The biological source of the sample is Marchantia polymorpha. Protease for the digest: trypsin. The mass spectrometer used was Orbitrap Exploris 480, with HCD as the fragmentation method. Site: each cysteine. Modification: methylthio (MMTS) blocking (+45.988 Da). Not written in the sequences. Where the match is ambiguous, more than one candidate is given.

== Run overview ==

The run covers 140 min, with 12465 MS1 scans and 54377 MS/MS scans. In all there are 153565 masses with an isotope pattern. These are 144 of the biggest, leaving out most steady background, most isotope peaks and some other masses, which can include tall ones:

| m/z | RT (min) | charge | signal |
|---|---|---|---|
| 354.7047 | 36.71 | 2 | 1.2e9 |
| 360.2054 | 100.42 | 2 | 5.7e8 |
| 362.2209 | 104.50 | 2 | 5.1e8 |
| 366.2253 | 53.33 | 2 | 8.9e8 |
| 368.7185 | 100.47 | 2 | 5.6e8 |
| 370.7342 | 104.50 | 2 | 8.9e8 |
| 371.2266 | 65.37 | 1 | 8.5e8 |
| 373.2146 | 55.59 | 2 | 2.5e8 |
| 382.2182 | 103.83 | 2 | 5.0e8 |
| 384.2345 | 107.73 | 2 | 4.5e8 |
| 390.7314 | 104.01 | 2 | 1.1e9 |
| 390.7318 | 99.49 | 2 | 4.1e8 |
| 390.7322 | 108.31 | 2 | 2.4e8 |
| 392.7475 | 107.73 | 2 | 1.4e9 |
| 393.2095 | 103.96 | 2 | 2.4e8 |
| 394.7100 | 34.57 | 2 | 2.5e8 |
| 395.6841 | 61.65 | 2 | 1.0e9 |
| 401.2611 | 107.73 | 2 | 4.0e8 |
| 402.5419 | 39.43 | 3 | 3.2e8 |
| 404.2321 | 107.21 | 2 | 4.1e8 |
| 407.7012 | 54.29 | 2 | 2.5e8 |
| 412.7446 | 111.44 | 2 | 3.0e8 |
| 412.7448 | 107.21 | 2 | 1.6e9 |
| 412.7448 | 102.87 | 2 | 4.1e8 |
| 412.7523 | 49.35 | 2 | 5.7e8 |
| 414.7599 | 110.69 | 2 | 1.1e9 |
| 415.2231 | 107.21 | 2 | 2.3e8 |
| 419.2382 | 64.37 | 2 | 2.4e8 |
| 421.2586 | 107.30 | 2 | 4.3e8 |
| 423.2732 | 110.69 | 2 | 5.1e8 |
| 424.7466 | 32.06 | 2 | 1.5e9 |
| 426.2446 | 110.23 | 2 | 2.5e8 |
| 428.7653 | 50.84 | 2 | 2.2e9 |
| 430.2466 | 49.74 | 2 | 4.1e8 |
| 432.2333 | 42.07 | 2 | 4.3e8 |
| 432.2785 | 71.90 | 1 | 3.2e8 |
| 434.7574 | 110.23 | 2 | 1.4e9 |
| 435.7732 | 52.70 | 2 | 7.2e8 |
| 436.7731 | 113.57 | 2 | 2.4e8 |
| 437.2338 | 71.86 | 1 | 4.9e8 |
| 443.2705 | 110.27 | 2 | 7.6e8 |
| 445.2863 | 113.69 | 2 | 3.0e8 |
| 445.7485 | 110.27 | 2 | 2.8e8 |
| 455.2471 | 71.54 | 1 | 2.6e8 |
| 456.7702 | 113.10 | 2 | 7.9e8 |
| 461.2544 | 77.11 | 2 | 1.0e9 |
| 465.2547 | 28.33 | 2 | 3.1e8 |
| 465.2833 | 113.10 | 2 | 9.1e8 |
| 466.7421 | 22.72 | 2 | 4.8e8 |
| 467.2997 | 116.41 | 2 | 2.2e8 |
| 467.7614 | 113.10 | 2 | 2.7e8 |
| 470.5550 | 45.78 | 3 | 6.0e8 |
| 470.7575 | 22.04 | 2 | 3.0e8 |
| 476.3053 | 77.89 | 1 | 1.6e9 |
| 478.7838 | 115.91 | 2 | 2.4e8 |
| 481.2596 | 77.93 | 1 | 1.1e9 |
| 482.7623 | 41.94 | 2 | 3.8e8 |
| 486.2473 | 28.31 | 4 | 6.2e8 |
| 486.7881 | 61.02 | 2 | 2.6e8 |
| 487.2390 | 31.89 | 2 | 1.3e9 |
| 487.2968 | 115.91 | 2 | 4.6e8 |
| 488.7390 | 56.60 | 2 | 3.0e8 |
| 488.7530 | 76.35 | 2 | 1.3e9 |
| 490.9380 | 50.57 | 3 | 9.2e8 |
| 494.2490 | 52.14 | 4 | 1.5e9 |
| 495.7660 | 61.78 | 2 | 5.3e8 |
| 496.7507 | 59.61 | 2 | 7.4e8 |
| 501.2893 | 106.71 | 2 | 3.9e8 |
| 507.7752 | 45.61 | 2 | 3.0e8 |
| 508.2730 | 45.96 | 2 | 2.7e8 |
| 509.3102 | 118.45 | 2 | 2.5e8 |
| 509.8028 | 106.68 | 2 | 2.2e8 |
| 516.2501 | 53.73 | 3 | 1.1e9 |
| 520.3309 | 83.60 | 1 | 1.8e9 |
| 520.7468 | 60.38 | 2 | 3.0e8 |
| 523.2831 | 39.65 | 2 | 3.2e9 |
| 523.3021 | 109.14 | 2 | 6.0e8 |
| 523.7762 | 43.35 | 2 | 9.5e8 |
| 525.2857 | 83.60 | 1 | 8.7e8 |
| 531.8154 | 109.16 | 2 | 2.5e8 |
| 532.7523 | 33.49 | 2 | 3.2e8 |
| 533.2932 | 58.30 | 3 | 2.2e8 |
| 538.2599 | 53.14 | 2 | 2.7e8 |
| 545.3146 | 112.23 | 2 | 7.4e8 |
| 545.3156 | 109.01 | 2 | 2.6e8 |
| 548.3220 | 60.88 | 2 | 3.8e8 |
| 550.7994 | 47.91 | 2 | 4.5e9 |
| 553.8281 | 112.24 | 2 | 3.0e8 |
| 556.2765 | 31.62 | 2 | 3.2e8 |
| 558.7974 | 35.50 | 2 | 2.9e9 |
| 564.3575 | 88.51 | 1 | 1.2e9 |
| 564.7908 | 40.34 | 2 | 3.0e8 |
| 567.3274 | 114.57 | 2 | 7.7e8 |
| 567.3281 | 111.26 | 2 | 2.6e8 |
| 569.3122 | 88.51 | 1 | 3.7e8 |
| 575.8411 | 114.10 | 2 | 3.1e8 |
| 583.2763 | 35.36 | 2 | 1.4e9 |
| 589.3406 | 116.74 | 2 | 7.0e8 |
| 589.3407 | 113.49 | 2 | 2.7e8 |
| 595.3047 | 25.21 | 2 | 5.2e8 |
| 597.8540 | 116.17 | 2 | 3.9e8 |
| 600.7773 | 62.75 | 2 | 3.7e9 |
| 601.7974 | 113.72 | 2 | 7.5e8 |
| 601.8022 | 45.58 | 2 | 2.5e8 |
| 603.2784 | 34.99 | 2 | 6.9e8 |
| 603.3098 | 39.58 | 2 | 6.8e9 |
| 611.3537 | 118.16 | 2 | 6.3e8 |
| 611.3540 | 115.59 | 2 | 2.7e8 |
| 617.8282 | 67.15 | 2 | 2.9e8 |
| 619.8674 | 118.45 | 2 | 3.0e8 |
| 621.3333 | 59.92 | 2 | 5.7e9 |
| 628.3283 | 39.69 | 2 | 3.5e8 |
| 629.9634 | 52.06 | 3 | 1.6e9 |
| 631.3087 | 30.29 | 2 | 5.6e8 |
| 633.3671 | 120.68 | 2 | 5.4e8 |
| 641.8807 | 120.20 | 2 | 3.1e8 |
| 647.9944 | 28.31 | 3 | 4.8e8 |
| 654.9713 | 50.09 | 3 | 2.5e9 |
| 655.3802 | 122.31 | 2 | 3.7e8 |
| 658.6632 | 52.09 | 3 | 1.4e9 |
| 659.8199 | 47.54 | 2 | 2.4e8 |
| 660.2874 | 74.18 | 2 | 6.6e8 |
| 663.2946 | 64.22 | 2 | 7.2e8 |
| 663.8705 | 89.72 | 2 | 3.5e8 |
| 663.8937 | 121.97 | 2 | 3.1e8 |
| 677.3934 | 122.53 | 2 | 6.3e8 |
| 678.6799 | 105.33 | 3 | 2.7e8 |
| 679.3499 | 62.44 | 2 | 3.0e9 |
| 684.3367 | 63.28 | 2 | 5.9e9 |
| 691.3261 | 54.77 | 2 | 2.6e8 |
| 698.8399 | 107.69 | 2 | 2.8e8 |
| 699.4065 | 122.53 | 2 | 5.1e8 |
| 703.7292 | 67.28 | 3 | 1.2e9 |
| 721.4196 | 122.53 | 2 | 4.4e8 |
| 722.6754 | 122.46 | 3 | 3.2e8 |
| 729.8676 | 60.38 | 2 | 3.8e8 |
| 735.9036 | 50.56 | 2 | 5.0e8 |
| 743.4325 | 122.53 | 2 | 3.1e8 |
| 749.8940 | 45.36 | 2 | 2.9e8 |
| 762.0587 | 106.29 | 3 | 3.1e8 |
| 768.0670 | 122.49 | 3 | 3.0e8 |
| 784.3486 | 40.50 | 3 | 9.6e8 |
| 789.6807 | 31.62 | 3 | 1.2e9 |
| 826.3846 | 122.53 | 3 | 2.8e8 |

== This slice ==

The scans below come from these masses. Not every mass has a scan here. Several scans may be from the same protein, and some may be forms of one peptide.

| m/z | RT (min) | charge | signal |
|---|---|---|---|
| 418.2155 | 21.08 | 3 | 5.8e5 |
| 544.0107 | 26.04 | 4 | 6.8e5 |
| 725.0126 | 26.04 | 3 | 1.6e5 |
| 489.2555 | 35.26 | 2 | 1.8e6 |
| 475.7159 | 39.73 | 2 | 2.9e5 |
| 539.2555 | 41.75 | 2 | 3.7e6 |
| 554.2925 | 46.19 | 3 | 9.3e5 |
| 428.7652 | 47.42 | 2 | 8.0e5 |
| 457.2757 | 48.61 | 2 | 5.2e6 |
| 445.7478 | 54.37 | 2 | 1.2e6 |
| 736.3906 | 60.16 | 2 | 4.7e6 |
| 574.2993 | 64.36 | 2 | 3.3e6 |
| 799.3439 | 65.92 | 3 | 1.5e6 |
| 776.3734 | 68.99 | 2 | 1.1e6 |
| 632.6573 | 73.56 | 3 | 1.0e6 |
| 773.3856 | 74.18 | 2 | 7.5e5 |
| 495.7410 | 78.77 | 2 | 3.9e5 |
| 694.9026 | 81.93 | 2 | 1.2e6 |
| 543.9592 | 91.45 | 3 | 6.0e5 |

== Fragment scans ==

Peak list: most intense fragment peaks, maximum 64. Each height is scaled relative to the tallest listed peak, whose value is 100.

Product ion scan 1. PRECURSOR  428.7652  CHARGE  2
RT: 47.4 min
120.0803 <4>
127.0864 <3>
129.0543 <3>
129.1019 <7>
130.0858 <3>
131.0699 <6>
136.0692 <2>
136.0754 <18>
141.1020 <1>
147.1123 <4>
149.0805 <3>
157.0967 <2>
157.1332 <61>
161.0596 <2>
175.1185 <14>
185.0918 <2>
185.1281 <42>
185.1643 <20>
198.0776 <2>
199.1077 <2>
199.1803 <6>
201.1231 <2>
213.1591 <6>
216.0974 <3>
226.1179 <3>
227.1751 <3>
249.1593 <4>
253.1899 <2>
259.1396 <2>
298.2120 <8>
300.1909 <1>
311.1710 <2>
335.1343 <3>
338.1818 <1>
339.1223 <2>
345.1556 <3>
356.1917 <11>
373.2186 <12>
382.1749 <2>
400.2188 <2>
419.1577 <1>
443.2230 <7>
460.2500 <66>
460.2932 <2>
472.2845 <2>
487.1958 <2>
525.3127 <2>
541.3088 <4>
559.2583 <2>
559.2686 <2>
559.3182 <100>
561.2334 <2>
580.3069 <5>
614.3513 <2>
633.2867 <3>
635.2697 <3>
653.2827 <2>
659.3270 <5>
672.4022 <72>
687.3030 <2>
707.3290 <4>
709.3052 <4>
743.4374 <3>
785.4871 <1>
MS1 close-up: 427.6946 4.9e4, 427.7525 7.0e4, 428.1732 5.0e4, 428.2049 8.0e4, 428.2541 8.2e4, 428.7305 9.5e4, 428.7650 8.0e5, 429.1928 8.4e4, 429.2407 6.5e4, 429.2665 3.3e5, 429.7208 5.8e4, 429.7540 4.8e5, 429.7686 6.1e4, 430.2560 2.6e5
Possible identities:
- ALIVSPTR (confidence 0.99)
Source protein: ATP-dependent RNA helicase (Mp_5g03860, A0AAF6BEP4)
Peak annotations: int SP-28 = 157.0967, a2 = 157.1332, y1 = 175.1185, int SP = 185.0918, b2 = 185.1281, int IV-28 = 185.1643, int PT = 199.1077, int LI-28 = 199.1803, int IV = 213.1591, int LI = 227.1751, y2-17 = 259.1396, b3 = 298.2120, int IVS = 300.1909, y3-17 = 356.1917, y3 = 373.2186, y4-17 = 443.2230, y4 = 460.2500, y5-18 = 541.3088, y5 = 559.3182, y6 = 672.4022, y7 = 785.4871

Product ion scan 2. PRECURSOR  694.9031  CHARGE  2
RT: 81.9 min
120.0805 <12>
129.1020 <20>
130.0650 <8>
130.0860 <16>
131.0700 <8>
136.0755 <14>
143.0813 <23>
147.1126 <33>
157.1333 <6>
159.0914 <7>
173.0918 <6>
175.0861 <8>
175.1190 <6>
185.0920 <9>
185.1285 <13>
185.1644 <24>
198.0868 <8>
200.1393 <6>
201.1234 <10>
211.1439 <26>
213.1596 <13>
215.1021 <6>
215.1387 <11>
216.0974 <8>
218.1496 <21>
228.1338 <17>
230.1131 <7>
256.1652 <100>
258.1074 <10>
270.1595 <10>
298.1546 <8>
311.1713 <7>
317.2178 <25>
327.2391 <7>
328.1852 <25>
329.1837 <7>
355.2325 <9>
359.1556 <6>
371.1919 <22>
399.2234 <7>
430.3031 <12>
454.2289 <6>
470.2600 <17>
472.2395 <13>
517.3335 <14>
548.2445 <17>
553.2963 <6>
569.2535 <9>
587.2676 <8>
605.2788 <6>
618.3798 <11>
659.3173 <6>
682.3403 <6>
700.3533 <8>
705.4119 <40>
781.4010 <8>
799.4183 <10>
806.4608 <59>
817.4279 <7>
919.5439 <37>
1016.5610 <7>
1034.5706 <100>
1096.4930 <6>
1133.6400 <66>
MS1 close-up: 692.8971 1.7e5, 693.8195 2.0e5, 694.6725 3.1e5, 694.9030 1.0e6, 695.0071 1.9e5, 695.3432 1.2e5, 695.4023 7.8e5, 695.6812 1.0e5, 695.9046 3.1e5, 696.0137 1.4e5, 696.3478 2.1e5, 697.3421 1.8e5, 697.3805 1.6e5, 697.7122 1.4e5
Possible identities:
- AAIVDLTSTSIVAK (confidence 0.99)
Source protein: ATP-dependent RNA helicase (Mp_5g03860, A0AAF6BEP4)
Peak annotations: y1-18 = 129.1020, y1-17 = 130.0860, b2 = 143.0813, y1 = 147.1126, int AI-28 = 157.1333, int AI = 185.1285, int IV-28 = 185.1644, y2-18 = 200.1393, y2-17 = 201.1234, int IV = 213.1596, int VD = 215.1021, int LT = 215.1387, y2 = 218.1496, b3 = 256.1652, y3 = 317.2178, a4 = 327.2391, int IVD = 328.1852, b4 = 355.2325, int AIVD = 399.2234, y4 = 430.3031, b5 = 470.2600, y5 = 517.3335, y6 = 618.3798, y7 = 705.4119, y8 = 806.4608, y9 = 919.5439, y10-18 = 1016.5610, y10 = 1034.5706, y11 = 1133.6400

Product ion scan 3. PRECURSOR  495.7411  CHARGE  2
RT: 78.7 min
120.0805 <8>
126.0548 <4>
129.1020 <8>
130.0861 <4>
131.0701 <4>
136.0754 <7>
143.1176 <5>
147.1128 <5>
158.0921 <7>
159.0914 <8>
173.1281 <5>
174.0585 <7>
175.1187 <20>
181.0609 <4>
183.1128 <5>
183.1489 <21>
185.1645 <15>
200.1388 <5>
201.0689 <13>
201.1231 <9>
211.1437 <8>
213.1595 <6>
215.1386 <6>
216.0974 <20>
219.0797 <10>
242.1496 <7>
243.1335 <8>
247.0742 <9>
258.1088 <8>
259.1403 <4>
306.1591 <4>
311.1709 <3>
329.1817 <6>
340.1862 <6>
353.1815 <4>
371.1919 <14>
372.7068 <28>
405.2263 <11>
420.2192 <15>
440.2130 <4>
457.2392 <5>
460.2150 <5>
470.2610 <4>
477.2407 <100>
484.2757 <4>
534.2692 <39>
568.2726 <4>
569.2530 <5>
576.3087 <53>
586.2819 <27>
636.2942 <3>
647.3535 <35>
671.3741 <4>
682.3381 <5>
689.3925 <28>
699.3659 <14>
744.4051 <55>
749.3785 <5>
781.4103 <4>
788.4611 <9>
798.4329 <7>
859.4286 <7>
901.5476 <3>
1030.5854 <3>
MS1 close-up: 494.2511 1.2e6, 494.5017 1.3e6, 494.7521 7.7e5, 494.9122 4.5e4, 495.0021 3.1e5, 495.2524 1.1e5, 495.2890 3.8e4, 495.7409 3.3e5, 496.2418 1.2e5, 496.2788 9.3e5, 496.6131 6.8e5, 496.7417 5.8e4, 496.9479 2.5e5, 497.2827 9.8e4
Possible identities:
- MDPLEVMR (confidence 0.99)
Source protein: ATP-dependent RNA helicase (Mp_5g03860, A0AAF6BEP4)
Peak annotations: y1-17 = 158.0921, y1 = 175.1187, a2 = 219.0797, b2 = 247.0742, y2 = 306.1591, int PLE = 340.1862, y6^2 = 372.7068, y3 = 405.2263, y4 = 534.2692, y5 = 647.3535, y6 = 744.4051, y7 = 859.4286
Likely also present: SQIQEIVLVGGSTR, 3+, precursor 496.28. Ions: b2 = 216.0974, b3 = 329.1817, y4 = 420.2192, b4 = 457.2392, y5 = 477.2407, y6 = 576.3087, b5 = 586.2819, y7 = 689.3925, b6 = 699.3659, y8 = 788.4611, b7 = 798.4329, y9 = 901.5476, y10 = 1030.5854

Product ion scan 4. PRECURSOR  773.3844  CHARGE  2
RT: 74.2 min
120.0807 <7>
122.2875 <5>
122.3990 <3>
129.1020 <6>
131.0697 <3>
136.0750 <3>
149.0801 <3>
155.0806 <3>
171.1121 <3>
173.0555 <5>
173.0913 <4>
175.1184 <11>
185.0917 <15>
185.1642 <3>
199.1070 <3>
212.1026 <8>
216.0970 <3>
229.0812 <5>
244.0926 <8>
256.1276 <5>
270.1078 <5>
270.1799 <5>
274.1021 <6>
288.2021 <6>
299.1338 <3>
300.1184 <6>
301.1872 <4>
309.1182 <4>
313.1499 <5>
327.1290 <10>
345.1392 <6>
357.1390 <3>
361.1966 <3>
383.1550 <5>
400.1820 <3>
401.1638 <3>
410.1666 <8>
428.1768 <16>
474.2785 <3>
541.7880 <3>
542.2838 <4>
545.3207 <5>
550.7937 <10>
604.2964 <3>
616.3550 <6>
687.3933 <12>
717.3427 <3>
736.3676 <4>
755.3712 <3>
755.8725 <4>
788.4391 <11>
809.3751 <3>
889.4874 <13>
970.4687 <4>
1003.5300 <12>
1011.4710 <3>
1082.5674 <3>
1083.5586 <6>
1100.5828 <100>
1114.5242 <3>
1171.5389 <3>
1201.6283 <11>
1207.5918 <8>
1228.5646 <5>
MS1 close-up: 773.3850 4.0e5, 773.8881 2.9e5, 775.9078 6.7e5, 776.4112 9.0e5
Possible identities:
- GDATTPNTTAAALWR (confidence 0.99)
Source protein: RRM Nup35-type domain-containing protein (AXG93_4703s1020, A0A176VRB3)
Peak annotations: int AT-18 = 155.0806, int TP-28 = 171.1121, b2 = 173.0555, int AT = 173.0913, y1 = 175.1184, int TP = 199.1070, int PN = 212.1026, a3 = 216.0970, b3 = 244.0926, int TPN = 313.1499, b4-18 = 327.1290, b4 = 345.1392, y2 = 361.1966, b5-18 = 428.1768, y3 = 474.2785, y10-18^2 = 541.7880, y10-17^2 = 542.2838, y4 = 545.3207, y10^2 = 550.7937, y5 = 616.3550, y6 = 687.3933, y14-17^2 = 736.3676, y7 = 788.4391, y8 = 889.4874, y9 = 1003.5300, y10-18 = 1082.5674, y10-17 = 1083.5586, y10 = 1100.5828, y11 = 1201.6283

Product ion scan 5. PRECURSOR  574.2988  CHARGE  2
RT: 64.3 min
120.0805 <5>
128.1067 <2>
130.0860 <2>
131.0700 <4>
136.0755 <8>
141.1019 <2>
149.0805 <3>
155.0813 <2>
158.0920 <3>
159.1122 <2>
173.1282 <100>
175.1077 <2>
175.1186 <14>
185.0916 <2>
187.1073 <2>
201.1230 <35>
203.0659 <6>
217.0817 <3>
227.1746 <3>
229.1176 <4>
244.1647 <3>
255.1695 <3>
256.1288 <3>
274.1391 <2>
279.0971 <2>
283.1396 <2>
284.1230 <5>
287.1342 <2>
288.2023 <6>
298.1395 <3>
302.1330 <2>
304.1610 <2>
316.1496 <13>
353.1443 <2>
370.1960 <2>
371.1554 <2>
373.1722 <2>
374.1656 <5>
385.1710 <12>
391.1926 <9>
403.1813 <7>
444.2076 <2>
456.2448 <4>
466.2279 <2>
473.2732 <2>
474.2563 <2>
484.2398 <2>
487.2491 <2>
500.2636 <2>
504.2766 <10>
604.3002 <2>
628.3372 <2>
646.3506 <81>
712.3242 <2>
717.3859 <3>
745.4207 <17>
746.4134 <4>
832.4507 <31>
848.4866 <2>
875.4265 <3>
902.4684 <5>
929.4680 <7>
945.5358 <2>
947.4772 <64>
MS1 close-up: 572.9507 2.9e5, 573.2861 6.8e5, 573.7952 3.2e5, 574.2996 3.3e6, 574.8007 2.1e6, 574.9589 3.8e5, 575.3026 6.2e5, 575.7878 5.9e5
Possible identities:
- SLDSVAALSER (confidence 0.99)
Source protein: ATP-dependent RNA helicase (Mp_5g03860, A0AAF6BEP4)
Peak annotations: y1-17 = 158.0920, int SV-28 = 159.1122, a2 = 173.1282, y1 = 175.1186, int SV = 187.1073, b2 = 201.1230, int DS = 203.0659, int SE = 217.0817, int LD = 229.1176, int DSV-18 = 284.1230, y2-17 = 287.1342, b3-18 = 298.1395, int DSV = 302.1330, y2 = 304.1610, b3 = 316.1496, int DSVA = 373.1722, y3-17 = 374.1656, b4-18 = 385.1710, y3 = 391.1926, b4 = 403.1813, b5-18 = 484.2398, y4-17 = 487.2491, y4 = 504.2766, y6-18 = 628.3372, y6 = 646.3506, y7 = 745.4207, y8 = 832.4507, y9-18 = 929.4680, y9 = 947.4772

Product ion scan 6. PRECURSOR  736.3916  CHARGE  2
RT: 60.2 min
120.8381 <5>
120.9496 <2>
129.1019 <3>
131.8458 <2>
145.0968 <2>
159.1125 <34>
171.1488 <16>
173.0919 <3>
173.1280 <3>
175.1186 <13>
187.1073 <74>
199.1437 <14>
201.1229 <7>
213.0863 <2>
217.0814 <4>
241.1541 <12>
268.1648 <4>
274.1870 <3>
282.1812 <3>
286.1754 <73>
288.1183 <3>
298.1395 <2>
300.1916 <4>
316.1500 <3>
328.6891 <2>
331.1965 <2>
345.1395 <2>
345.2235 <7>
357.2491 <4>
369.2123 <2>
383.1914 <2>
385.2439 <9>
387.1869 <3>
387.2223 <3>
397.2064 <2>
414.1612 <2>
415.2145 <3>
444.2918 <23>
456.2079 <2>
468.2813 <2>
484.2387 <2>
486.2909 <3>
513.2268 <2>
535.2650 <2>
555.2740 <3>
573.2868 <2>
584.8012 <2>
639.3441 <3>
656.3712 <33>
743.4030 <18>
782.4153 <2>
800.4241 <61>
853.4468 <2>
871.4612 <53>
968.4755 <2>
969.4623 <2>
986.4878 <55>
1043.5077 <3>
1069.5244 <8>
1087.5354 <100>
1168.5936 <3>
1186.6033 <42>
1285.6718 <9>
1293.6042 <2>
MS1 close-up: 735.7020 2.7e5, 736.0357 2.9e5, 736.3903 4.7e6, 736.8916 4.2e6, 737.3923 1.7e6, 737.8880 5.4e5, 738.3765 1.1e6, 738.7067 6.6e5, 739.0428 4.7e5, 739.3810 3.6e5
Possible identities:
- SVVVTDAGSPDVAVR (confidence 0.99)
Source protein: ATP-dependent RNA helicase (Mp_5g03860, A0AAF6BEP4)
Peak annotations: a2 = 159.1125, int VV-28 = 171.1488, int VT-28 = 173.1280, y1 = 175.1186, b2 = 187.1073, int VV = 199.1437, int VT = 201.1229, int PD = 213.0863, int TD = 217.0814, b3-18 = 268.1648, y2 = 274.1870, int VVT-18 = 282.1812, b3 = 286.1754, int TDA = 288.1183, int VTD-18 = 298.1395, int VVT = 300.1916, int VTD = 316.1500, int TDAG = 345.1395, y3 = 345.2235, a4 = 357.2491, int PDVA = 383.1914, b4 = 385.2439, int VTDA = 387.1869, int VVTD = 415.2145, y4 = 444.2918, b5-18 = 468.2813, b5 = 486.2909, y11-18^2 = 535.2650, y12-18^2 = 584.8012, y6-17 = 639.3441, y6 = 656.3712, y7 = 743.4030, y8-18 = 782.4153, y8 = 800.4241, y9-18 = 853.4468, y9 = 871.4612, y10-18 = 968.4755, y10-17 = 969.4623, y10 = 986.4878, y11-18 = 1069.5244, y11 = 1087.5354, y12-18 = 1168.5936, y12 = 1186.6033, y13 = 1285.6718

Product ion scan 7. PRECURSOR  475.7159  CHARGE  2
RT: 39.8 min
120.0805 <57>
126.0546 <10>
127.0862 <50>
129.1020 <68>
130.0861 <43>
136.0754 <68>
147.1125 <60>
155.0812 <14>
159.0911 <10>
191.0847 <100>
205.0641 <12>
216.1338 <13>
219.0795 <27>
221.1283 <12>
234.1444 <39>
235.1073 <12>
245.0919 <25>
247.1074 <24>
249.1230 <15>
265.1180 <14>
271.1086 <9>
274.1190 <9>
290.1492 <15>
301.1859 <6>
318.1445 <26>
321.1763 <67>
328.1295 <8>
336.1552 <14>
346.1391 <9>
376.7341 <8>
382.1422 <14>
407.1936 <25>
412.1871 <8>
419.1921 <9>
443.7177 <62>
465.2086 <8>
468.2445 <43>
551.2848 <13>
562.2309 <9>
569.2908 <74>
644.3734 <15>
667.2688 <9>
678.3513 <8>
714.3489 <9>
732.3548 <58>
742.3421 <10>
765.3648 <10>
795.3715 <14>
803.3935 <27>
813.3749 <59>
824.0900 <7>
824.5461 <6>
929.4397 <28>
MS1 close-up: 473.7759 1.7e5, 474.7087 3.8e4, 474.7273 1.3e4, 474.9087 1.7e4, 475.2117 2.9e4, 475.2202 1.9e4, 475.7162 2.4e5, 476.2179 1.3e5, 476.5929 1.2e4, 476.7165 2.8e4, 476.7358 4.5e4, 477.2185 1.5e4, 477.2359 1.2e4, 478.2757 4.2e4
Possible identities:
- M[Oxidation]AYTFSSK (confidence 0.99)
Source protein: Lactoylglutathione lyase (Mp_1g15780, A0AAF6AQL1)
Peak annotations: imm F = 120.0805, y1-18 = 129.1020, y1-17 = 130.0861, imm Y = 136.0754, y1 = 147.1125, b2-64 = 155.0812, a2 = 191.0847, y2-18 = 216.1338, b2 = 219.0795, int TF-28 = 221.1283, y2 = 234.1444, int AY = 235.1073, int YT-18 = 247.1074, int TF = 249.1230, int YT = 265.1180, b3-64 = 318.1445, y3 = 321.1763, int AYT = 336.1552, b3 = 382.1422, int YTF = 412.1871, b4-64 = 419.1921, precursor-64^2 = 443.7177, y4 = 468.2445, y5-18 = 551.2848, y5 = 569.2908, y6-18 = 714.3489, y6 = 732.3548, y7 = 803.3935

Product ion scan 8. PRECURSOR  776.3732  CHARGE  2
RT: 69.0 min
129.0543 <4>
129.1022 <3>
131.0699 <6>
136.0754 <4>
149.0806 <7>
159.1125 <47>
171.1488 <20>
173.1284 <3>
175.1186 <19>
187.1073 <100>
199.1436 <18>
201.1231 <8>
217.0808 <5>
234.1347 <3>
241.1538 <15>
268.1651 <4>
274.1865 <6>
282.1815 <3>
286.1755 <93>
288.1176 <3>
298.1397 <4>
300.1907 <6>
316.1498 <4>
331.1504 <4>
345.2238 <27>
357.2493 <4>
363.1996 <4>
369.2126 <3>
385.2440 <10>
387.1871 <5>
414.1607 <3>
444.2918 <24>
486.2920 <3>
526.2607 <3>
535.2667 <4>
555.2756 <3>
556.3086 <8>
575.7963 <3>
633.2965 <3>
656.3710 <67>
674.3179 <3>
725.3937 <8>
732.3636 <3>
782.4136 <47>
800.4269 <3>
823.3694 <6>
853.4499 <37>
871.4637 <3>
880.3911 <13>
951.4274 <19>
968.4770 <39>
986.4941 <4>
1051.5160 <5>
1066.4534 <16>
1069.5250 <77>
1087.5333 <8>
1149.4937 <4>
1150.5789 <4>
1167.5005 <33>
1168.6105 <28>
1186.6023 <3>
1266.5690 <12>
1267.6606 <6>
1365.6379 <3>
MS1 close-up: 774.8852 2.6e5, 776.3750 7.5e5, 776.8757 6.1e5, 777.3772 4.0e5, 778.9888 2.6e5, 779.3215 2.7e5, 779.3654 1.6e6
Compared with scan 6, this peptide measures about 79.96 Da heavier. The peaks in common include scan 6's b3, b4, b5, y1, y2, y3, y4 and y6. Moved by the same mass: scan 6's y7 to 823.3694, y8 to 880.3911, y9 to 951.4274, y10 to 1066.4534, y11 to 1167.5005.
Possible identities:
- SVVVTDAGS[Phospho]PDVAVR (confidence 0.99)
Source protein: ATP-dependent RNA helicase (Mp_5g03860, A0AAF6BEP4)
Peak annotations: a2 = 159.1125, int VV-28 = 171.1488, int VT-28 = 173.1284, y1 = 175.1186, b2 = 187.1073, int VV = 199.1436, int VT = 201.1231, int TD = 217.0808, b3-18 = 268.1651, y2 = 274.1865, int VVT-18 = 282.1815, b3 = 286.1755, int TDA = 288.1176, int VTD-18 = 298.1397, int VVT = 300.1907, int VTD = 316.1498, y3 = 345.2238, a4 = 357.2493, y7-98^2 = 363.1996, b4 = 385.2440, int VTDA = 387.1871, y4 = 444.2918, b5 = 486.2920, y11-98^2 = 535.2667, y6 = 656.3710, y13-18^2 = 674.3179, y7-98 = 725.3937, y8-98 = 782.4136, y7 = 823.3694, y9-98 = 853.4499, y8 = 880.3911, y9 = 951.4274, y10-98 = 968.4770, y10 = 1066.4534, y11-98 = 1069.5250, y11-18 = 1149.4937, y11 = 1167.5005, y12 = 1266.5690, y13-98 = 1267.6606, y13 = 1365.6379

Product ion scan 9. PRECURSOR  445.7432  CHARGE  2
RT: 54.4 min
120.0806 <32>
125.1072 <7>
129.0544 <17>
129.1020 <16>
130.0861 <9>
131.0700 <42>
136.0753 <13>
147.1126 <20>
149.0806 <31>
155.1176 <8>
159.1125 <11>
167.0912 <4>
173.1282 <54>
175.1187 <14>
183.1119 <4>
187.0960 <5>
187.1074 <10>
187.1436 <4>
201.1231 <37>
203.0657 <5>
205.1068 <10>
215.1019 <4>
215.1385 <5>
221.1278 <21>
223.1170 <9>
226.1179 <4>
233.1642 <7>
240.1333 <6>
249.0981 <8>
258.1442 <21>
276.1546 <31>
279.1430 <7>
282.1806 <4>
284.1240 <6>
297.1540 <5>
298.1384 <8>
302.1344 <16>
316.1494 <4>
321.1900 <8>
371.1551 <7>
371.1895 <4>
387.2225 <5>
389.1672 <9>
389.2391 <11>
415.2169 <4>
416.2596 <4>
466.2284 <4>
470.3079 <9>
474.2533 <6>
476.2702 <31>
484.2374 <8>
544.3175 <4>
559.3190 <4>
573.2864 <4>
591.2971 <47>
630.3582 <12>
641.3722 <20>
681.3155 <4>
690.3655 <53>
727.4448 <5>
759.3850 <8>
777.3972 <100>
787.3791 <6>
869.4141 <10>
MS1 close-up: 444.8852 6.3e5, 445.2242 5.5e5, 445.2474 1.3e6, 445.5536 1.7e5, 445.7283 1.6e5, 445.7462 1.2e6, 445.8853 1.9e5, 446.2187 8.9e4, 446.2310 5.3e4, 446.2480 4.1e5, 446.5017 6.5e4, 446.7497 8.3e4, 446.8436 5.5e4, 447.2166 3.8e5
Possible identities:
- LSVDSLEK (confidence 0.99)
Source protein: Calponin-homology (CH) domain-containing protein (AXG93_1154s1670, A0A176WTV7)
Peak annotations: y1-18 = 129.1020, y1-17 = 130.0861, y1 = 147.1126, int SV-28 = 159.1125, a2 = 173.1282, b2-18 = 183.1119, int SV = 187.1074, b2 = 201.1231, int DS = 203.0657, int VD = 215.1019, y2-18 = 258.1442, y2 = 276.1546, b3-18 = 282.1806, int SVD-18 = 284.1240, int DSL-18 = 298.1384, int SVD = 302.1344, int DSL = 316.1494, a4 = 387.2225, int SVDS = 389.1672, y3 = 389.2391, b4 = 415.2169, y4 = 476.2702, b5-18 = 484.2374, y5-18 = 573.2864, y5 = 591.2971, y6 = 690.3655, y7-18 = 759.3850, y7 = 777.3972

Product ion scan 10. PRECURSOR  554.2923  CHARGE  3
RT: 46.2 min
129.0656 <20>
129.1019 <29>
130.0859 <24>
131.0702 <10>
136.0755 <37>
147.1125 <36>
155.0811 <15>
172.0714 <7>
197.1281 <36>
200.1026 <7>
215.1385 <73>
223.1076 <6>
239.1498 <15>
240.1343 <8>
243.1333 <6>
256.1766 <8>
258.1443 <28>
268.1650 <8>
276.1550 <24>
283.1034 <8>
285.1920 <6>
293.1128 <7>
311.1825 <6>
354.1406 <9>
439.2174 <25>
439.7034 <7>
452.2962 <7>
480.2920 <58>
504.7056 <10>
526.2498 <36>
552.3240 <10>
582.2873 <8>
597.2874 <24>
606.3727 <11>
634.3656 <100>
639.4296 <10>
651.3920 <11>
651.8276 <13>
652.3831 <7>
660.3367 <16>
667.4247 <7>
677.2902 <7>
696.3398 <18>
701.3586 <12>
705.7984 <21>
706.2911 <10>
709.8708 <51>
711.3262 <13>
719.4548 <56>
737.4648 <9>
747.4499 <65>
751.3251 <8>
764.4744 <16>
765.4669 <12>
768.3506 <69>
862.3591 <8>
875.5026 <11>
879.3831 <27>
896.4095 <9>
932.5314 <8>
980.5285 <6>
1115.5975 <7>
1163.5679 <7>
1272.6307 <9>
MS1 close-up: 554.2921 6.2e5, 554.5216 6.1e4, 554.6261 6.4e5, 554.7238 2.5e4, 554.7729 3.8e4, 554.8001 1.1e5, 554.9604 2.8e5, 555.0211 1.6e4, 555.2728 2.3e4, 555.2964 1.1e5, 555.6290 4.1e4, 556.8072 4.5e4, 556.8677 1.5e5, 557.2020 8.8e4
Possible identities:
- EIVRPGLQGNASYEK (confidence 0.99)
Source protein: RRM Nup35-type domain-containing protein (AXG93_4703s1020, A0A176VRB3)
Peak annotations: y1-18 = 129.1019, y1-17 = 130.0859, imm Y = 136.0755, y1 = 147.1125, int PG = 155.0811, int GN = 172.0714, a2 = 215.1385, b2 = 243.1333, int VR = 256.1766, y2-18 = 258.1443, int PGL = 268.1650, y2 = 276.1550, int YE = 293.1128, int RPG = 311.1825, y3 = 439.2174, y8-18^2 = 439.7034, b4-18 = 480.2920, y4 = 526.2498, y11^2 = 582.2873, y5 = 597.2874, b6-18 = 634.3656, y12-17^2 = 651.8276, b6 = 652.3831, y12^2 = 660.3367, y13-17^2 = 701.3586, y13^2 = 709.8708, y6 = 711.3262, a7 = 737.4648, b7-18 = 747.4499, y7-17 = 751.3251, b7 = 765.4669, y7 = 768.3506, b8-18 = 875.5026, y8-17 = 879.3831, y8 = 896.4095, b9-18 = 932.5314, y11 = 1163.5679

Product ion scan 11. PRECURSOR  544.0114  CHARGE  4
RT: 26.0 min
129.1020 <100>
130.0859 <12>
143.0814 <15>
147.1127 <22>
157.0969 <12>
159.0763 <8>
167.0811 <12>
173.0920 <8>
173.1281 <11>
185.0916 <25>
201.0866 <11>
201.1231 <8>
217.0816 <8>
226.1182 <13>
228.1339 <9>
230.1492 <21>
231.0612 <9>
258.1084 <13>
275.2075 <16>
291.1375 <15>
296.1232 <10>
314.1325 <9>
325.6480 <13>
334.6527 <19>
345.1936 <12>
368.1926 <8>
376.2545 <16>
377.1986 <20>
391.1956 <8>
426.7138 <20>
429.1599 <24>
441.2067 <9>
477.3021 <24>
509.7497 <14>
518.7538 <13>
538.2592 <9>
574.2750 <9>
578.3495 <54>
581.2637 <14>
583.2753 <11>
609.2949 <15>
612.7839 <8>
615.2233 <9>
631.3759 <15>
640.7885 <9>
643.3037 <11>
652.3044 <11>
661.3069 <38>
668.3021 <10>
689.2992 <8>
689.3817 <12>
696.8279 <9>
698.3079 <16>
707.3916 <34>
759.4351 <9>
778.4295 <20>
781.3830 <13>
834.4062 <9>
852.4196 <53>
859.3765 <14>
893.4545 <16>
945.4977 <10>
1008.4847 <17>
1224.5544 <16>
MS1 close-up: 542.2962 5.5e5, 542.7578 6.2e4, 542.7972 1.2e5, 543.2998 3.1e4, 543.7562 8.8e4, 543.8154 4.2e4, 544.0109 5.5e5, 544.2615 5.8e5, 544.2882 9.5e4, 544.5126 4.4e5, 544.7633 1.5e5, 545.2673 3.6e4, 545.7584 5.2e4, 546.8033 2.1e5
Possible identities:
- DKAEHSLAPSEDDAETTTKK (confidence 0.99)
Source protein: ATP-dependent RNA helicase (Mp_5g03860, A0AAF6BEP4)
Peak annotations: y1-18 = 129.1020, y1-17 = 130.0859, y1 = 147.1127, int PS-28 = 157.0969, int PS-18 = 167.0811, int AE-28 = 173.0920, int SL-28 = 173.1281, int PS = 185.0916, int AE = 201.0866, int SL = 201.1231, int SE = 217.0816, b2-18 = 226.1182, y4-18^2 = 230.1492, int DD = 231.0612, y2 = 275.2075, b5^2 = 291.1375, int PSE-18 = 296.1232, int PSE = 314.1325, b6-18^2 = 325.6480, b6^2 = 334.6527, y6-18^2 = 345.1936, y3 = 376.2545, b7^2 = 391.1956, b8^2 = 426.7138, int PSED = 429.1599, y12^3 = 441.2067, y4 = 477.3021, b10-18^2 = 509.7497, b10^2 = 518.7538, b11-18^2 = 574.2750, y5 = 578.3495, b5 = 581.2637, b11^2 = 583.2753, y11^2 = 612.7839, int PSEDDA = 615.2233, b12^2 = 640.7885, y12-18^2 = 652.3044, y12^2 = 661.3069, b6 = 668.3021, b13-18^2 = 689.2992, y6-18 = 689.3817, y13^2 = 696.8279, b13^2 = 698.3079, y6 = 707.3916, y7 = 778.4295, b7 = 781.3830, b8-18 = 834.4062, b8 = 852.4196, y8 = 893.4545, y9 = 1008.4847, y11 = 1224.5544

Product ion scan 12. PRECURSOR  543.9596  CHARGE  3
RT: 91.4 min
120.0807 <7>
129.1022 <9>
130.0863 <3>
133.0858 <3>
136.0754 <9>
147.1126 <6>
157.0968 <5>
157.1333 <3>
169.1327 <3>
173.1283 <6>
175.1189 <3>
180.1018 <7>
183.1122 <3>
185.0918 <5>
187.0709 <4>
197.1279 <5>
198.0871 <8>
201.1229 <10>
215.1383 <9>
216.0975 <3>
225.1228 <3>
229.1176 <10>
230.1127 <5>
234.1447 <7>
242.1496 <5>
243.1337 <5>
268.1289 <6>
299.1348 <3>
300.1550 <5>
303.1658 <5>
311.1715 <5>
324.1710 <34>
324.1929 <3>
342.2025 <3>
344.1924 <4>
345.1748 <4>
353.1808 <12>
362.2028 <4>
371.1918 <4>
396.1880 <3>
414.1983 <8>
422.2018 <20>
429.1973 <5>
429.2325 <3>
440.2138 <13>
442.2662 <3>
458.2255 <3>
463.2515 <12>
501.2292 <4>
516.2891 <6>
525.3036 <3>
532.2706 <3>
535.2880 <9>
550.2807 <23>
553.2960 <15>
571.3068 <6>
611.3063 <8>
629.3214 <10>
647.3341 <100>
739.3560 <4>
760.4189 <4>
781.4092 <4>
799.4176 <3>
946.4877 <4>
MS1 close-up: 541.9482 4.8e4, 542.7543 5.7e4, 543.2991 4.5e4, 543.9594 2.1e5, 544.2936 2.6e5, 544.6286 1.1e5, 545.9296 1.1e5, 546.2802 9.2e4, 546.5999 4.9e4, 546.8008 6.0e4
Possible identities:
- ELQSIIDALPSTQSK (confidence 0.99)
Source protein: ATP-dependent RNA helicase (Mp_5g03860, A0AAF6BEP4)
Peak annotations: y1-18 = 129.1022, y1-17 = 130.0863, y1 = 147.1126, int PS-28 = 157.0968, int SI-28 = 173.1283, int SI-18 = 183.1122, int PS = 185.0918, int DA = 187.0709, int QS-18 = 198.0871, int SI = 201.1229, a2 = 215.1383, int QS = 216.0975, b2-18 = 225.1228, int ID = 229.1176, int TQ = 230.1127, y2 = 234.1447, int LQ = 242.1496, b2 = 243.1337, int IDA = 300.1550, y6^2 = 324.1710, int IID = 342.2025, y3-18 = 344.1924, y3-17 = 345.1748, b3-18 = 353.1808, y3 = 362.2028, b3 = 371.1918, int PSTQ = 414.1983, int SIID = 429.2325, b4-18 = 440.2138, int LQSI = 442.2662, b4 = 458.2255, y4 = 463.2515, int PSTQS = 501.2292, y5-18 = 532.2706, y5 = 550.2807, b5-18 = 553.2960, b5 = 571.3068, y6-18 = 629.3214, y6 = 647.3341, y7 = 760.4189, b7-18 = 781.4092, b7 = 799.4176, y9 = 946.4877

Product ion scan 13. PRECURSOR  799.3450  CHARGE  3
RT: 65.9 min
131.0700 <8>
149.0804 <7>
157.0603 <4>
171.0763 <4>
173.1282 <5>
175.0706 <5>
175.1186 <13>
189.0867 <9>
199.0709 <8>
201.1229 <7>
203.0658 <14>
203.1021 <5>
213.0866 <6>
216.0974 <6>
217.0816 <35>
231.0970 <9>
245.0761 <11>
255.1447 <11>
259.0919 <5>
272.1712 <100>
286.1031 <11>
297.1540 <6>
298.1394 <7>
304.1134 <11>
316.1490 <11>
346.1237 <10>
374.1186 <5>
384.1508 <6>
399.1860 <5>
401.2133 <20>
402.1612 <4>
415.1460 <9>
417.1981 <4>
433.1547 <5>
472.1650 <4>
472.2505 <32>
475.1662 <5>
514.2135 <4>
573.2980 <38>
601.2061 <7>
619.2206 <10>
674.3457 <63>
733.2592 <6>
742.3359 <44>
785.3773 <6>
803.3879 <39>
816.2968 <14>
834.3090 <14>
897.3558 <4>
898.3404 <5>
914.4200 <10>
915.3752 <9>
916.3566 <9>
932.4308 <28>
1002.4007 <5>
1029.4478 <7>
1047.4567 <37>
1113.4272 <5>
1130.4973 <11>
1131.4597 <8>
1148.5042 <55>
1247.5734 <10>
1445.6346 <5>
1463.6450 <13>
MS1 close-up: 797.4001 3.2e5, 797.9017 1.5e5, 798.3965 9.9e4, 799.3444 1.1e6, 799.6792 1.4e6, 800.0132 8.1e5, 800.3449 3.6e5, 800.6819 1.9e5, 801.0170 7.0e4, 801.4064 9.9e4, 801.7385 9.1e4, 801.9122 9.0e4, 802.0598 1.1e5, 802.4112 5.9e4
Possible identities:
- SDTEGENTVSEVTDEETTAEPR (confidence 0.99)
Source protein: ATP-dependent RNA helicase (Mp_5g03860, A0AAF6BEP4)
Peak annotations: int TV-28 = 173.1282, a2 = 175.0706, y1 = 175.1186, int DT-28 = 189.0867, int DT-18 = 199.0709, int TV = 201.1229, b2 = 203.0658, int TT = 203.1021, int TE-18 = 213.0866, int NT = 216.0974, int DT = 217.0816, int TE = 231.0970, int DE = 245.0761, y2-17 = 255.1447, int EE = 259.0919, y2 = 272.1712, b3-18 = 286.1031, int AEP = 298.1394, b3 = 304.1134, int VSE = 316.1490, int DTE = 346.1237, int DEE = 374.1186, int TAEP = 399.1860, y3 = 401.2133, int GENT = 402.1612, b4-18 = 415.1460, int TVSE = 417.1981, b4 = 433.1547, b5-18 = 472.1650, y4 = 472.2505, int TDEE = 475.1662, y5 = 573.2980, b6-18 = 601.2061, b6 = 619.2206, y6 = 674.3457, b7 = 733.2592, y7-18 = 785.3773, y7 = 803.3879, b8-18 = 816.2968, b8 = 834.3090, y8-18 = 914.4200, b9-18 = 915.3752, b9-17 = 916.3566, y8 = 932.4308, b10-18 = 1002.4007, y9-18 = 1029.4478, y9 = 1047.4567, y10-18 = 1130.4973, y10 = 1148.5042, y11 = 1247.5734, y13-18 = 1445.6346, y13 = 1463.6450

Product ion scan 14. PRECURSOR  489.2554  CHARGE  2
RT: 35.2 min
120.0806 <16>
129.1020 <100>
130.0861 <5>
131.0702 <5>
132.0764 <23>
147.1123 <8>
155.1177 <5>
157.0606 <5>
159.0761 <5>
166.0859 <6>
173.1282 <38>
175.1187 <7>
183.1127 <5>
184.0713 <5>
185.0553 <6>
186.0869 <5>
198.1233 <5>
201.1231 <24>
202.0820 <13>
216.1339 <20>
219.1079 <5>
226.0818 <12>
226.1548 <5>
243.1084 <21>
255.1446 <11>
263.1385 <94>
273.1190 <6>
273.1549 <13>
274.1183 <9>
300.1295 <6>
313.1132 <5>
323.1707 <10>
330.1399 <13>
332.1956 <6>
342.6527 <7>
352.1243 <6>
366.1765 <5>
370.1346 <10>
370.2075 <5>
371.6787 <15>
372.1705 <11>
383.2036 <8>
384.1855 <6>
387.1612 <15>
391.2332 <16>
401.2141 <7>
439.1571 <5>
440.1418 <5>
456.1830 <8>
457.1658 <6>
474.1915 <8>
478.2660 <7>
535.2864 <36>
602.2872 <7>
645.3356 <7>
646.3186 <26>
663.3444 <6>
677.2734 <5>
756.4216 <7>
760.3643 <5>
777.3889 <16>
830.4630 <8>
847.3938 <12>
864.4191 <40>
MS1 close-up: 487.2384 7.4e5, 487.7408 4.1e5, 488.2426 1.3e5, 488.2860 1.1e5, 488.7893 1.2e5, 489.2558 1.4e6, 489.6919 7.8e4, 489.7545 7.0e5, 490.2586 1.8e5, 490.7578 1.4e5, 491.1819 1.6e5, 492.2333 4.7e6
Possible identities:
- ISNQGSKPF (confidence 0.99)
Source protein: ATP-dependent RNA helicase (Mp_5g03860, A0AAF6BEP4)
Peak annotations: imm F = 120.0806, y1 = 166.0859, a2 = 173.1282, b2-18 = 183.1127, int SN-18 = 184.0713, int QG = 186.0869, int SK-18 = 198.1233, b2 = 201.1231, int SN = 202.0820, int SK = 216.1339, int KP = 226.1548, int NQ = 243.1084, int GSK-18 = 255.1446, y2 = 263.1385, int QGS = 273.1190, int GSK = 273.1549, int NQG = 300.1295, y6-18^2 = 323.1707, int SNQ = 330.1399, int GSKP = 370.2075, int SNQG = 387.1612, y3 = 391.2332, int QGSK = 401.2141, y4 = 478.2660, y5 = 535.2864, y6-18 = 645.3356, y6-17 = 646.3186, y6 = 663.3444, y7-17 = 760.3643, y7 = 777.3889, y8-17 = 847.3938, y8 = 864.4191

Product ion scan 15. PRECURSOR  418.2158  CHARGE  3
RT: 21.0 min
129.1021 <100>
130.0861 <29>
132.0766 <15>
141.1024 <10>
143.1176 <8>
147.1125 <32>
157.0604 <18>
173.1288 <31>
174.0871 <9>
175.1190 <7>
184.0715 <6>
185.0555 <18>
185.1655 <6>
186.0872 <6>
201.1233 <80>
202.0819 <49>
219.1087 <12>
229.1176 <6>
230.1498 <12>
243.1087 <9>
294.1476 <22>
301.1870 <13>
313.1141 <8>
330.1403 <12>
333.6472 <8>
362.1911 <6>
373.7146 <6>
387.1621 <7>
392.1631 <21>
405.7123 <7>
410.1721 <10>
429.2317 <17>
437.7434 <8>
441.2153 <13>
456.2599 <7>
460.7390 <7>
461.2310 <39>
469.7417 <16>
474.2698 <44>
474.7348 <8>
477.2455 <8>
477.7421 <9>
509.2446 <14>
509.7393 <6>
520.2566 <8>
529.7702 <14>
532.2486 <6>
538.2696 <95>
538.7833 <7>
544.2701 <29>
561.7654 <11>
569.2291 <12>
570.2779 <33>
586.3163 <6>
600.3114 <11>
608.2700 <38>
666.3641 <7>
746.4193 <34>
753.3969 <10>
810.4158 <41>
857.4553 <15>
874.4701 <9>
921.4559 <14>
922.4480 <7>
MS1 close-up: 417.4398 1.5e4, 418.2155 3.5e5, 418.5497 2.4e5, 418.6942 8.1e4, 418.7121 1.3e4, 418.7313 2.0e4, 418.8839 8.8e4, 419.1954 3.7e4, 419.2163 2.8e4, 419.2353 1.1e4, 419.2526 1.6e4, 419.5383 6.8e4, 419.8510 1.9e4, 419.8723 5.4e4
Against scan 14, the neutral mass is about 275.13 Da heavier. Recurring here: that scan's b2. Moved by the same mass: scan 14's y1 to 441.2153 (y3 here), y2 to 538.2696 (y4 here), y3 to 666.3641 (y5 here), y4 to 753.3969 (y6 here), y5 to 810.4158 (y7 here).
Possible identities:
- ISNQGSKPFM[Oxidation]K (confidence 0.99)
Source protein: ATP-dependent RNA helicase (Mp_5g03860, A0AAF6BEP4)
Peak annotations: y1-18 = 129.1021, y1-17 = 130.0861, y1 = 147.1125, a2 = 173.1288, int SN-28 = 174.0871, int SN-18 = 184.0715, int QG = 186.0872, b2 = 201.1233, int SN = 202.0819, y2-64 = 230.1498, int NQ = 243.1087, y2 = 294.1476, int SNQ = 330.1403, y7-64^2 = 373.7146, int SNQG = 387.1621, int PFM[Oxidation] = 392.1631, y7^2 = 405.7123, y8-64^2 = 437.7434, y3 = 441.2153, y8-18^2 = 460.7390, y8-17^2 = 461.2310, y8^2 = 469.7417, y4-64 = 474.2698, y4-18 = 520.2566, y4 = 538.2696, y10-17^2 = 561.7654, y10^2 = 570.2779, y5 = 666.3641, y7-64 = 746.4193, y6 = 753.3969, y7 = 810.4158, y8-17 = 921.4559

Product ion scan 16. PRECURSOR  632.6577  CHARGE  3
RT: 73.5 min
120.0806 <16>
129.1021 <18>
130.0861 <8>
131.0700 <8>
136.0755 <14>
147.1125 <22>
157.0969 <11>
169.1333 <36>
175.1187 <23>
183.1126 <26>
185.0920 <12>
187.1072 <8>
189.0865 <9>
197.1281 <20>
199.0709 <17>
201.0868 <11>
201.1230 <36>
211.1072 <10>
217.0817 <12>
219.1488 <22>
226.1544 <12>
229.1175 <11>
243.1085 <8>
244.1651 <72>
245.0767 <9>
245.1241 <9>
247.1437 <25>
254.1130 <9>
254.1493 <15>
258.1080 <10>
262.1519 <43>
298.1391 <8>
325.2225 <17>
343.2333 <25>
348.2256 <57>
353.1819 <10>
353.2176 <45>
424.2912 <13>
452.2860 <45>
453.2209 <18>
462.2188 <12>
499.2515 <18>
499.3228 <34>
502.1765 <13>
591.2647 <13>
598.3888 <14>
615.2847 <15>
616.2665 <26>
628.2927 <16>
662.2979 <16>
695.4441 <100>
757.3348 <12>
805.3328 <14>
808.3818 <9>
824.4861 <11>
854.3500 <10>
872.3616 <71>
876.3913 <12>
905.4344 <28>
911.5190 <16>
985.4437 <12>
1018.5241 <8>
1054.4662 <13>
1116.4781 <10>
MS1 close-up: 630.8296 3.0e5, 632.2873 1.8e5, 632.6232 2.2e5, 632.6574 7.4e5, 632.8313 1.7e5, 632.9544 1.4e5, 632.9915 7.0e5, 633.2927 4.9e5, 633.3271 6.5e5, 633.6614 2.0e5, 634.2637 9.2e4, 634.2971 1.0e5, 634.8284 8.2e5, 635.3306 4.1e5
Possible identities:
- SPSVQEEDLSEPVGVVPK (confidence 0.99)
Source protein: ATP-dependent RNA helicase (Mp_5g03860, A0AAF6BEP4)
Peak annotations: y1-18 = 129.1021, y1-17 = 130.0861, y1 = 147.1125, a2 = 157.0969, int PV-28 = 169.1333, int LS-18 = 183.1126, b2 = 185.0920, int SV = 187.1072, int SE-28 = 189.0865, int PV = 197.1281, int SE-18 = 199.0709, int LS = 201.1230, int SE = 217.0817, y2-18 = 226.1544, int DL = 229.1175, y2 = 244.1651, int ED = 245.0767, b3-18 = 254.1130, int PVG = 254.1493, int QE = 258.1080, y3-18 = 325.2225, y3 = 343.2333, y7^2 = 348.2256, b4-18 = 353.1819, int PVGV = 353.2176, y4-18 = 424.2912, int PVGVV = 452.2860, b5 = 499.2515, y5 = 499.3228, int QEED = 502.1765, y6 = 598.3888, b6 = 628.2927, y7 = 695.4441, b7 = 757.3348, y8 = 824.4861, b8-18 = 854.3500, b8 = 872.3616, y9 = 911.5190, b9 = 985.4437, b10-18 = 1054.4662

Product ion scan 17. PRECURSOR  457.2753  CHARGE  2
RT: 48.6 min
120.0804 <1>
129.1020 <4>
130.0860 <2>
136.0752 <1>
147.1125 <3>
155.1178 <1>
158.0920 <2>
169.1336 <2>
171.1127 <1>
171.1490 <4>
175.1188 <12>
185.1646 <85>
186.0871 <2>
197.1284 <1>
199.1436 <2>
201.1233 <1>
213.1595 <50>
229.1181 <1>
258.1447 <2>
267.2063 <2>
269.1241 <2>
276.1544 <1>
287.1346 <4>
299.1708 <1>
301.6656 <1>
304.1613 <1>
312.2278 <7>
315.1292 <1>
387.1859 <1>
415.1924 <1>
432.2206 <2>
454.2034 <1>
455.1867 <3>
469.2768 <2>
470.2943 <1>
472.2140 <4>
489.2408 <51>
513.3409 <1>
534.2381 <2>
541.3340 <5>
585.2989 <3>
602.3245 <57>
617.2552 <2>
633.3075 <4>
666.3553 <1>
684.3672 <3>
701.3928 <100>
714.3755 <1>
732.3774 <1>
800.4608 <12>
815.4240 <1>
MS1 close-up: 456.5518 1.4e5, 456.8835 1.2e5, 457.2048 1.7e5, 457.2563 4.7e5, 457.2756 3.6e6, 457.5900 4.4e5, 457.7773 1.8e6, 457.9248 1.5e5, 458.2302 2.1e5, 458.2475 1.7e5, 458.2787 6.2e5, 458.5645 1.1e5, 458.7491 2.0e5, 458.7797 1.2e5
Possible identities:
- LVVIGQER (confidence 0.99)
Source protein: ATP-dependent RNA helicase (Mp_5g03860, A0AAF6BEP4)
Peak annotations: y1-17 = 158.0920, int IG = 171.1127, int VV-28 = 171.1490, y1 = 175.1188, a2 = 185.1646, int GQ = 186.0871, int VV = 199.1436, b2 = 213.1595, y2-17 = 287.1346, int IGQ = 299.1708, y5^2 = 301.6656, y2 = 304.1613, b3 = 312.2278, int GQE = 315.1292, y3-17 = 415.1924, y3 = 432.2206, y4-17 = 472.2140, y4 = 489.2408, y5-17 = 585.2989, y5 = 602.3245, y6-17 = 684.3672, y6 = 701.3928, y7 = 800.4608

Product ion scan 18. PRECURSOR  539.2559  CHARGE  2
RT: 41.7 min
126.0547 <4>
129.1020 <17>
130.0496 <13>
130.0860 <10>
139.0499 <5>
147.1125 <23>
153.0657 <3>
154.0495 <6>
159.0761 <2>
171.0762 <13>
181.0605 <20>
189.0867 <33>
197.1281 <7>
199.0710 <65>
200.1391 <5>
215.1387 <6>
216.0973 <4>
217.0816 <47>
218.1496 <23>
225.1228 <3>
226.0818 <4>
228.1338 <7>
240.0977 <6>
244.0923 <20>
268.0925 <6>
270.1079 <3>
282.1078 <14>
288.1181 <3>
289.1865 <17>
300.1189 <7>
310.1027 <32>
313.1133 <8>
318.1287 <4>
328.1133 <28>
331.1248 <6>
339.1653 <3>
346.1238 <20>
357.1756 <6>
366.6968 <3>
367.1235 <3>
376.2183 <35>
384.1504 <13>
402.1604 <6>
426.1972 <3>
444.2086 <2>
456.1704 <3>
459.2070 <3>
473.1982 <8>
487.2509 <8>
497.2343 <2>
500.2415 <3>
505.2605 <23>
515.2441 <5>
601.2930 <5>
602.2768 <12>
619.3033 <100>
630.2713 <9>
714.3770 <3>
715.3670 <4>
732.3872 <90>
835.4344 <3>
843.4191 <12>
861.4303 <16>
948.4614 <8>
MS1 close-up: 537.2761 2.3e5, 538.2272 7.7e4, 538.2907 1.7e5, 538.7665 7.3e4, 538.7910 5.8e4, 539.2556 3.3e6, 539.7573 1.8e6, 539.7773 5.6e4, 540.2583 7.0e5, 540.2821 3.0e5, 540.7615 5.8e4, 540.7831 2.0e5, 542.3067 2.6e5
Possible identities:
- [Acetyl]-SSEINESAAK (confidence 0.99)
Source protein: Lactoylglutathione lyase (Mp_1g15780, A0AAF6AQL1)
Peak annotations: y1-18 = 129.1020, b1 = 130.0496, y1-17 = 130.0860, y1 = 147.1125, int SA = 159.0761, a2 = 189.0867, b2-18 = 199.0710, y2-18 = 200.1391, int NE-28 = 216.0973, b2 = 217.0816, y2 = 218.1496, int NE-18 = 226.0818, int IN = 228.1338, int NE = 244.0923, int ESA-18 = 270.1079, int ESA = 288.1181, y3 = 289.1865, int NES-18 = 313.1133, a3 = 318.1287, b3-18 = 328.1133, int NES = 331.1248, int EIN-18 = 339.1653, b3 = 346.1238, int EIN = 357.1756, y7^2 = 366.6968, y4 = 376.2183, int NESA = 402.1604, int SEIN = 444.2086, b4 = 459.2070, y5-18 = 487.2509, y5 = 505.2605, y6-18 = 601.2930, y6-17 = 602.2768, y6 = 619.3033, y7-18 = 714.3770, y7-17 = 715.3670, y7 = 732.3872, y8-18 = 843.4191, y8 = 861.4303, y9 = 948.4614

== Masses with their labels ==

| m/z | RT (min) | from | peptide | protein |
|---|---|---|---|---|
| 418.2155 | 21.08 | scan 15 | ISNQGSKPFM[Oxidation]K | ATP-dependent RNA helicase (A0AAF6BEP4) |
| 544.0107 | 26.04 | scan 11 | DKAEHSLAPSEDDAETTTKK | ATP-dependent RNA helicase (A0AAF6BEP4) |
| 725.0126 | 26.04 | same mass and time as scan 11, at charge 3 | DKAEHSLAPSEDDAETTTKK | ATP-dependent RNA helicase (A0AAF6BEP4) |
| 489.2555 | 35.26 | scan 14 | ISNQGSKPF | ATP-dependent RNA helicase (A0AAF6BEP4) |
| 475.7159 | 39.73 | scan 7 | M[Oxidation]AYTFSSK | Lactoylglutathione lyase (A0AAF6AQL1) |
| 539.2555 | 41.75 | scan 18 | [Acetyl]-SSEINESAAK | Lactoylglutathione lyase (A0AAF6AQL1) |
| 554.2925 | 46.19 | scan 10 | EIVRPGLQGNASYEK | RRM Nup35-type domain-containing protein (A0A176VRB3) |
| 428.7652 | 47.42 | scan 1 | ALIVSPTR | ATP-dependent RNA helicase (A0AAF6BEP4) |
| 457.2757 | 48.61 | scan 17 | LVVIGQER | ATP-dependent RNA helicase (A0AAF6BEP4) |
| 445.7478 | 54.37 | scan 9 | LSVDSLEK | Calponin-homology (CH) domain-containing protein (A0A176WTV7) |
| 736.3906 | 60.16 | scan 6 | SVVVTDAGSPDVAVR | ATP-dependent RNA helicase (A0AAF6BEP4) |
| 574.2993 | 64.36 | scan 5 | SLDSVAALSER | ATP-dependent RNA helicase (A0AAF6BEP4) |
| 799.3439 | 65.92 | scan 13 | SDTEGENTVSEVTDEETTAEPR | ATP-dependent RNA helicase (A0AAF6BEP4) |
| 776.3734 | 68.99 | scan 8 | SVVVTDAGS[Phospho]PDVAVR | ATP-dependent RNA helicase (A0AAF6BEP4) |
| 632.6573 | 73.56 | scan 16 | SPSVQEEDLSEPVGVVPK | ATP-dependent RNA helicase (A0AAF6BEP4) |
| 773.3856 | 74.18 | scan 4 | GDATTPNTTAAALWR | RRM Nup35-type domain-containing protein (A0A176VRB3) |
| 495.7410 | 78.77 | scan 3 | MDPLEVMR | ATP-dependent RNA helicase (A0AAF6BEP4) |
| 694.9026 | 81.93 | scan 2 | AAIVDLTSTSIVAK | ATP-dependent RNA helicase (A0AAF6BEP4) |
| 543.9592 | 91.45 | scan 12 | ELQSIIDALPSTQSK | ATP-dependent RNA helicase (A0AAF6BEP4) |

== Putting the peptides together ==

- Scans 1, 2, 3, 5, 6, 8, 11, 12, 13, 14, 15, 16 and 17: 12 peptides of ATP-dependent RNA helicase (Mp_5g03860, A0AAF6BEP4). These scans cover residues 141-177, 226-243, 354-373, 382-389, 476-490, 540-561, 568-581 and 873-888 of its 908 residues.
- Scans 4 and 10: 2 peptides of RRM Nup35-type domain-containing protein (AXG93_4703s1020, A0A176VRB3). These scans cover residues 149-163 and 298-312 of its 465 residues.
- Scans 7 and 18: 2 peptides of Lactoylglutathione lyase (Mp_1g15780, A0AAF6AQL1). These scans cover residues 67-76 and 150-157 of its 247 residues.